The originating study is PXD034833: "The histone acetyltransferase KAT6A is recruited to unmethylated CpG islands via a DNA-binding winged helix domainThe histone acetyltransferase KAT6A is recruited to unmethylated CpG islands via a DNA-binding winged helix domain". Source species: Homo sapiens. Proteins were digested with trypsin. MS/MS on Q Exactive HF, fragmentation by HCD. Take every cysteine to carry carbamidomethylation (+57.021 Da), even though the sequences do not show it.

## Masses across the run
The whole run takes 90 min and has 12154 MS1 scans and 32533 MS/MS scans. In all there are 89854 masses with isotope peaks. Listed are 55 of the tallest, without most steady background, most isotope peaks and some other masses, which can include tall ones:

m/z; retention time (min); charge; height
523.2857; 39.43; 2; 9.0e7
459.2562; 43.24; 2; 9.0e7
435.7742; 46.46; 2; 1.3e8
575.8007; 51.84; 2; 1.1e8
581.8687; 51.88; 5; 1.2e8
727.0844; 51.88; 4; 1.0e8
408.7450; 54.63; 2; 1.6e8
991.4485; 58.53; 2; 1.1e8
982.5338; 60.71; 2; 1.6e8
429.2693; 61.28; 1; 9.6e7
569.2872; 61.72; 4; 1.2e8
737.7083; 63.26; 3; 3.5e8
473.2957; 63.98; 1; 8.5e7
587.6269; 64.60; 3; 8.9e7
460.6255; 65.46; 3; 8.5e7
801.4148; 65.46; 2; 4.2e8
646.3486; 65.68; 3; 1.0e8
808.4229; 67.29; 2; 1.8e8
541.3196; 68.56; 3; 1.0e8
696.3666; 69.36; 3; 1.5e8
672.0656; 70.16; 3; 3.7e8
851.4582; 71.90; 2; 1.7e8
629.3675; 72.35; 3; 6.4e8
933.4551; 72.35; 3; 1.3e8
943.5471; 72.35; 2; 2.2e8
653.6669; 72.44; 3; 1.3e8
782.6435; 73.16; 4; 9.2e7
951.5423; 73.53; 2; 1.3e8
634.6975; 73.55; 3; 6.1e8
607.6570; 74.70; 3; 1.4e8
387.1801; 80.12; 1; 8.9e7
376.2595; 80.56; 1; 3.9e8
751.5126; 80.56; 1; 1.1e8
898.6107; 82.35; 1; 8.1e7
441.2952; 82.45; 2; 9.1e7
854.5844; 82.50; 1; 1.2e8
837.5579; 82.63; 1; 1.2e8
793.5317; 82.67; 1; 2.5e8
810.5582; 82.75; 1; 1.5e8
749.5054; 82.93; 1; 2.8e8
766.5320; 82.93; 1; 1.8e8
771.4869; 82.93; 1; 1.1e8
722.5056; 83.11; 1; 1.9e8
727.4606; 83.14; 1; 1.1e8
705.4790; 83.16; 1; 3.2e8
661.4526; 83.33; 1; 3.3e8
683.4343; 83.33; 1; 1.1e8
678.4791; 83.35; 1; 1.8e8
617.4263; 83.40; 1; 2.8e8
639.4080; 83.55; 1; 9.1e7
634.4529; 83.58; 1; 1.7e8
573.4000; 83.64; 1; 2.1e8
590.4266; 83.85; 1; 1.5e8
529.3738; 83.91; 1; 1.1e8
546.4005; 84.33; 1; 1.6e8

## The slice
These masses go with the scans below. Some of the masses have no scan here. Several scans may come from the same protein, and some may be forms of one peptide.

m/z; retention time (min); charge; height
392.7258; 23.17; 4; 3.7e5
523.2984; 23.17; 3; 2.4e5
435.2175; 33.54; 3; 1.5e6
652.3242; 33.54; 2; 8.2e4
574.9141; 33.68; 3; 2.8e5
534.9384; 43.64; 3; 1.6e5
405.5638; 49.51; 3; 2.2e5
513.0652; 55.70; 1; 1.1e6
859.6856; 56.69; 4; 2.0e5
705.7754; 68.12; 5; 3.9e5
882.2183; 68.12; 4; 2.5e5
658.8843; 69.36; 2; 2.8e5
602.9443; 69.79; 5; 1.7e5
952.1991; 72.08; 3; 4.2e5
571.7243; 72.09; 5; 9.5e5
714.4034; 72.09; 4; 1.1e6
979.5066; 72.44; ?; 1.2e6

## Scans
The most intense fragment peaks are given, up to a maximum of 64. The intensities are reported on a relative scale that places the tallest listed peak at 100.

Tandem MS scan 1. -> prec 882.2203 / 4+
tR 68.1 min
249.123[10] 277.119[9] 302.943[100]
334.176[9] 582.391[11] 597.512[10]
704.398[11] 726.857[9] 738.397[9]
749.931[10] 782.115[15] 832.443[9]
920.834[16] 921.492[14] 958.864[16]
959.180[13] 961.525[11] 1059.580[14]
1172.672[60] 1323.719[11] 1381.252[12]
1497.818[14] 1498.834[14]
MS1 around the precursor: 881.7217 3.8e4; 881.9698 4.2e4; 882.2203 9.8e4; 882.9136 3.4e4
Peak identities: b3 334.18; y20+++ 782.12; y6 832.44; y24+++ 920.83; y8 1059.58; y9 1172.67; y12 1497.82; y12 iso1 1498.83
Suggested sequence: SVFETSLDSDVPLQAATHKPEVIVKETWLQR isolated at M+2, probability 60%; something unlisted, probability 40%

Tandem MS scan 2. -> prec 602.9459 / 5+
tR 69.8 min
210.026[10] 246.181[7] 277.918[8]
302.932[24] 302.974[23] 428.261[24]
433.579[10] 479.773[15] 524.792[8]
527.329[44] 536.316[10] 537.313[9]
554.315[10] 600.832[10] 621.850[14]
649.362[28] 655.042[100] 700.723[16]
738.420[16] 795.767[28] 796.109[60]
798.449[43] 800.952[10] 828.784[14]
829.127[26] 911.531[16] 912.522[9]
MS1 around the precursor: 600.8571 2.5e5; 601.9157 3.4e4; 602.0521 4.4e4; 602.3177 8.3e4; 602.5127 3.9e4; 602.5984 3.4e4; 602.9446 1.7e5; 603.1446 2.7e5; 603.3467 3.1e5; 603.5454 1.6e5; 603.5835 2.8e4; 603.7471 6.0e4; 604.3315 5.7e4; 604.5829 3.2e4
Peak identities: b4 428.26; y9++ 479.77; b10++ 524.79; b5 527.33; y10++ 536.32; y11++ 600.83; y12++ 649.36; y18+++ 655.04; y19+++ 700.72; y20+++ 738.42; y22+++ 795.77; y22+++ iso1 796.11; b8 798.45; b15++ 800.95; y23+++ 828.78; b9 911.53
Suggested sequence: RATVVVGDLHPLRDALPELLGLEAGSRR, probability 90%

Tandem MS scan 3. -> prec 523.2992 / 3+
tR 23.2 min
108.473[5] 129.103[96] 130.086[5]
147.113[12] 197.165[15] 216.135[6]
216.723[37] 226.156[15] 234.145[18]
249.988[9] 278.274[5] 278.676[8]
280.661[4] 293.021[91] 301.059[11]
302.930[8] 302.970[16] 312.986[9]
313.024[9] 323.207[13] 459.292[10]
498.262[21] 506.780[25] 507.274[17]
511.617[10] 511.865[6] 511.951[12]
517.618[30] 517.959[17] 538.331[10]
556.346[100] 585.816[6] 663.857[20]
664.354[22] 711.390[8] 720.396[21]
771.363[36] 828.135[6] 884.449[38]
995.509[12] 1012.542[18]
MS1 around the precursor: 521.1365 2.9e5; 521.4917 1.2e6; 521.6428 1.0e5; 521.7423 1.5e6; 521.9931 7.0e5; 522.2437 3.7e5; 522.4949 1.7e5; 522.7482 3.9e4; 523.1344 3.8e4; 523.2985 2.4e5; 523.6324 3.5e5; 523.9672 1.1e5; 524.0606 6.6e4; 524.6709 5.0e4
Peak identities: y1-H2O 129.10; y1-NH3 130.09; y1 147.11; y2-H2O 216.14; y2 234.15; y5++ 278.68; PPK internal 323.21; y4 459.29; b8-NH3++ 498.26; b8++ 506.78; parent-NH3+++ 517.62; y5-H2O 538.33; y5 556.35; y11++ 663.86; y11++ iso1 664.35; b12++ 711.39; y12++ 720.40; b8-NH3 995.51; b8 1012.54
Suggested sequence: KIIRQEEDPPKSK, probability 99%

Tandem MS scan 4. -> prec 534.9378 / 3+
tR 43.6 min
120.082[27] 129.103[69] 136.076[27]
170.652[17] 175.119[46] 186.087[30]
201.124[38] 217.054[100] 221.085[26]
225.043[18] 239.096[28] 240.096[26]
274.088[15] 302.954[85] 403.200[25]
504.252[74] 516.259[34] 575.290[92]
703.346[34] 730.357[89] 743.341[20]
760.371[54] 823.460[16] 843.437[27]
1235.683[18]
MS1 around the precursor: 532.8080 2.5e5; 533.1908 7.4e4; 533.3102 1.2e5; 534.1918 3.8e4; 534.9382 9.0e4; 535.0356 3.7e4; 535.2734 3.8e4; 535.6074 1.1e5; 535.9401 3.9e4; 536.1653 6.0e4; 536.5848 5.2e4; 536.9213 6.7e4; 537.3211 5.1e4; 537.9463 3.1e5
Peak identities: y1 175.12; GQ internal 186.09; y3 403.20; y4 504.25; b4 516.26; y5 575.29; y6 703.35; b6 730.36; y7-NH3 743.34; y7 760.37; b7 843.44
Suggested sequence: KCNLVDIGQATNNR, probability 99%

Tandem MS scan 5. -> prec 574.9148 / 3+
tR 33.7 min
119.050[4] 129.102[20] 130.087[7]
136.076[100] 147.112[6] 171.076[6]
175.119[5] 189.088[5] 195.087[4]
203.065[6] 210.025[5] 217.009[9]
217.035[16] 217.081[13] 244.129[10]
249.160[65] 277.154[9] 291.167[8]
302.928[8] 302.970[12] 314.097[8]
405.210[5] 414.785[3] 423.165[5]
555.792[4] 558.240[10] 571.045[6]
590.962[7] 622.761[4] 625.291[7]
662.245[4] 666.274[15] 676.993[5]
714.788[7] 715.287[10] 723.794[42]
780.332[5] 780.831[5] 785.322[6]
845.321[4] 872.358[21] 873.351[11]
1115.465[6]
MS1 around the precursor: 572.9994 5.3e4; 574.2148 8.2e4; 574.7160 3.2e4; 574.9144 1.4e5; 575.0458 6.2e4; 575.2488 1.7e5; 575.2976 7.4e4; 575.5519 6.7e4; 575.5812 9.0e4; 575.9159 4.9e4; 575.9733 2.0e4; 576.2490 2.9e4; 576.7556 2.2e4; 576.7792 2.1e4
Peak identities: y1-H2O 129.10; y1-NH3 130.09; Imm-Y 136.08; y1 147.11; SE-CO internal 189.09; DS internal 203.07; SE internal 217.08; DK internal 244.13; a2 249.16; b2 277.15; y3 291.17; y4 405.21; y10++ 558.24; y11++ 622.76; y6 625.29; y12++ 666.27; y13-H2O++ 714.79; y13-NH3++ 715.29; y13++ 723.79; y14++ 780.33; y14++ iso1 780.83; y7 785.32; y8 872.36; y10 1115.47
Suggested sequence: YIDSEDKSCGYNGSK, probability 99%

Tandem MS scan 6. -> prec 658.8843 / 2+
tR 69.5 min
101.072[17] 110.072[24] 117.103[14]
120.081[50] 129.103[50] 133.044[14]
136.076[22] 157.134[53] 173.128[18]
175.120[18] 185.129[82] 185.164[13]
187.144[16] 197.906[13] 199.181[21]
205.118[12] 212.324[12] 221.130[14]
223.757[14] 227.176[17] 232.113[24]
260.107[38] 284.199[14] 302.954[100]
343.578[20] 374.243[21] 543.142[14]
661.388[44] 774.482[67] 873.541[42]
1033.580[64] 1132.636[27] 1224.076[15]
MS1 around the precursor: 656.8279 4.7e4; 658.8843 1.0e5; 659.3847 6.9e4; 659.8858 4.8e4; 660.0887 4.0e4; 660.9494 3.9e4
Peak identities: y1-H2O 129.10; Imm-C(cam) 133.04; a2 157.13; b2 185.13; VC-CO internal 232.11; VC internal 260.11; b3 284.20; y3 374.24; y6 661.39; y7 774.48; y8 873.54; y9 1033.58; y10 1132.64
Suggested sequence: ALVCVLSSLNIK, probability 99%

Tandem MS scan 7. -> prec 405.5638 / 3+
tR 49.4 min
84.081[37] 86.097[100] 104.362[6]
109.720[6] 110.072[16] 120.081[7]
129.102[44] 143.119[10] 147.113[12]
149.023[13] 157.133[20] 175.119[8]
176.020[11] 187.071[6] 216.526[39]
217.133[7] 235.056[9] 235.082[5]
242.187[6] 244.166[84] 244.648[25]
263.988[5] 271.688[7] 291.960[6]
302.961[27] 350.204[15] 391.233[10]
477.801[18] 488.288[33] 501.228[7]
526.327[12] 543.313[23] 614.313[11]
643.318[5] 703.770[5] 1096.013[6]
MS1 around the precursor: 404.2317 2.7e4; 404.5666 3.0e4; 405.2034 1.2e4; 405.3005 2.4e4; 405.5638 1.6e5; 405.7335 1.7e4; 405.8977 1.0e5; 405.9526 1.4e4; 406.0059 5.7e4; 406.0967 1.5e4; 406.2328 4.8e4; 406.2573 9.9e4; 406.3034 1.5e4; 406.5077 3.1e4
Peak identities: Imm-K-NH3 84.08; Imm-L/I 86.10; Imm-F 120.08; y1-H2O 129.10; y1 147.11; EG internal 187.07; b2 242.19; y2 244.17; y4++ 244.65; y3 391.23; y4 488.29; b6 614.31
Suggested sequence: LKEGEGLPFPK, probability 99%

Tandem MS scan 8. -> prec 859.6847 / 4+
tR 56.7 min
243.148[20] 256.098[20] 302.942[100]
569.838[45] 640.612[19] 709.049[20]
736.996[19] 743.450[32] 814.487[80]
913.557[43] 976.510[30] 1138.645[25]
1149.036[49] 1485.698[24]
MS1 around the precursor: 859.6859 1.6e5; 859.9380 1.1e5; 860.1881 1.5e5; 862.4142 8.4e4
Peak identities: y10++ 569.84; y6 743.45; y7 814.49; y8 913.56; b22++ 1149.04
Suggested sequence: STEFSGSKTSLDSGVPHYSVTEPQVAVNKINR isolated at M+1, probability 60%; something unlisted, probability 40%

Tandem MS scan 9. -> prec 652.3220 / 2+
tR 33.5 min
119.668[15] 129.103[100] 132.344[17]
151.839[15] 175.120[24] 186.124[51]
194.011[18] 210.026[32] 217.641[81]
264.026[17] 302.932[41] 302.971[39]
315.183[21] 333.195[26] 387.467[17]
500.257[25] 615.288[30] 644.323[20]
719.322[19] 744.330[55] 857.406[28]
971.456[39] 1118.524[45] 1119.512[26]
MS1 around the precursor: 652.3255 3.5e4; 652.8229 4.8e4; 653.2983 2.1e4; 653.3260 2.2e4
Peak identities: y1 175.12; b2 186.12; b3-H2O 315.18; b3 333.20; y4 500.26; y5 615.29; y6 744.33; y7 857.41; y8 971.46; y9 1118.52
Suggested sequence: GKFNLEDTSHR, probability 99%

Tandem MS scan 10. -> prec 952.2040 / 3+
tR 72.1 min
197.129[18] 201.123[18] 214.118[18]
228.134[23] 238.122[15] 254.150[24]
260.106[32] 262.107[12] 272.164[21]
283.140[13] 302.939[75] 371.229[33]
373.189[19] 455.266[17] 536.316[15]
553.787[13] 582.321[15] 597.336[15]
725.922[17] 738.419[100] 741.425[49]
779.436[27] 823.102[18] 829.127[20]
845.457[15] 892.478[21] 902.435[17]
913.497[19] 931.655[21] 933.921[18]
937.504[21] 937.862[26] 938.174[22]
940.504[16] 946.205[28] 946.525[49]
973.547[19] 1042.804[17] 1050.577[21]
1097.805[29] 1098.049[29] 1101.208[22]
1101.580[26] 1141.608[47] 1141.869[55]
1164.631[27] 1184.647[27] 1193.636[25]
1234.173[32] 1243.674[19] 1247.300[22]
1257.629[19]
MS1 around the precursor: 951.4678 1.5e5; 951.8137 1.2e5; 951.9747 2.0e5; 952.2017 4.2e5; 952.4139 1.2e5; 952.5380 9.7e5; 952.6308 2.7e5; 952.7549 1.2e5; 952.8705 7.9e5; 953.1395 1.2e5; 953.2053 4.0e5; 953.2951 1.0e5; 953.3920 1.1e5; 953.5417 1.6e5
Relative to scan 2, the neutral mass is about 156.10 Da lighter. Recurring here: that scan's y10++. Shifted by that mass: that scan's b4 to 272.16 (b3 here), b5 to 371.23 (b4 here).
Peak identities: b3-H2O 254.15; b3 272.16; b4 371.23; y10++ 536.32; y14++ 741.43; b15++ 779.44; y8 845.46; b9 892.48; b18-NH3++ 940.50; parent-H2O+++ 946.21; parent-NH3+++ 946.53; y18-NH3++ 973.55; y19++ 1050.58; y21++ 1164.63; y22-NH3++ 1184.65; y23-NH3++ 1234.17
Suggested sequence: ATVVVGDLHPLRDALPELLGLEAGSRR, probability 90%

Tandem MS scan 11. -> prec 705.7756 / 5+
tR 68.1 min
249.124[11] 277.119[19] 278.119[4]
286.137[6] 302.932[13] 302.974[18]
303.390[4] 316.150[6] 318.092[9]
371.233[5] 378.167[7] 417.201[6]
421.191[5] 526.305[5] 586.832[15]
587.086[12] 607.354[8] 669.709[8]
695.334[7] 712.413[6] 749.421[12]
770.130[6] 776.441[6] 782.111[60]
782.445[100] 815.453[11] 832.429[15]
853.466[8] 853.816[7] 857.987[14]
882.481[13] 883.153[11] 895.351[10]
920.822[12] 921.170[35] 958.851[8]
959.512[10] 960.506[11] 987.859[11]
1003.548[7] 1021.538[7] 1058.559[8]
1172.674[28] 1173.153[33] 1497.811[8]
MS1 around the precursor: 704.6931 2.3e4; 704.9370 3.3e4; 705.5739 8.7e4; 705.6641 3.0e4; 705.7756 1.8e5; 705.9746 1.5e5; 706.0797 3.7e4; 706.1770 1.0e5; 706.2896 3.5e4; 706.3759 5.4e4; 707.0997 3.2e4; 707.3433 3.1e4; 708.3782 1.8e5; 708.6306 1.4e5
Peak identities: SLD internal 316.15; DSD internal 318.09; FET internal 378.17; y9++ 586.83; y12++ 749.42; y20+++ 782.11; y20+++ iso1 782.45; y6 832.43; y22+++ 853.47; y23+++ 882.48; y24+++ 920.82; y17++ 1003.55; y9 1172.67
Suggested sequence: SVFETSLDSDVPLQAATHKPEVIVKETWLQR isolated at M+1, probability 85%; something unlisted, probability 15%

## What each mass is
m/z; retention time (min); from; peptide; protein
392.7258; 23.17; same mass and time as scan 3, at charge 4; KIIRQEEDPPKSK; ZDBF2
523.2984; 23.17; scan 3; KIIRQEEDPPKSK; ZDBF2
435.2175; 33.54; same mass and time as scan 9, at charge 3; GKFNLEDTSHR; ZDBF2
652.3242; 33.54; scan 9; GKFNLEDTSHR; ZDBF2
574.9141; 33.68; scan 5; YIDSEDKSCGYNGSK; ZDBF2
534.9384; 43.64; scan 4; KCNLVDIGQATNNR; ZDBF2
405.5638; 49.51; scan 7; LKEGEGLPFPK; ZDBF2
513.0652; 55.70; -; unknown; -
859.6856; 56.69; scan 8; STEFSGSKTSLDSGVPHYSVTEPQVAVNKINR isolated at M+1 (uncertain); ZDBF2, if the peptide is right
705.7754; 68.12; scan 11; SVFETSLDSDVPLQAATHKPEVIVKETWLQR isolated at M+1; ZDBF2
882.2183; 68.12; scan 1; SVFETSLDSDVPLQAATHKPEVIVKETWLQR isolated at M+2 (uncertain); ZDBF2, if the peptide is right
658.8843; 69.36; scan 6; ALVCVLSSLNIK; ZDBF2
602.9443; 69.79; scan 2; RATVVVGDLHPLRDALPELLGLEAGSRR; SLX9
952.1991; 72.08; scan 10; ATVVVGDLHPLRDALPELLGLEAGSRR; SLX9
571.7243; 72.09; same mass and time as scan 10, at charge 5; ATVVVGDLHPLRDALPELLGLEAGSRR; SLX9
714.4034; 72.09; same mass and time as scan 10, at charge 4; ATVVVGDLHPLRDALPELLGLEAGSRR; SLX9
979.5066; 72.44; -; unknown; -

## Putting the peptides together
- Scans 2 and 10: 2 peptides of Ribosome biogenesis protein SLX9 homolog (SLX9, Q9NSI2). These scans cover residues 136-163 of its 230 residues.
- Scans 3, 4, 5, 6, 7, 9 and 11: 7 peptides of DBF4-type zinc finger-containing protein 2 (ZDBF2, Q9HCK1). These scans cover residues 161-174, 952-982, 1650-1675, 1959-1971 and 2007-2029 of its 2354 residues. Scans 1 and 8 may belong here too.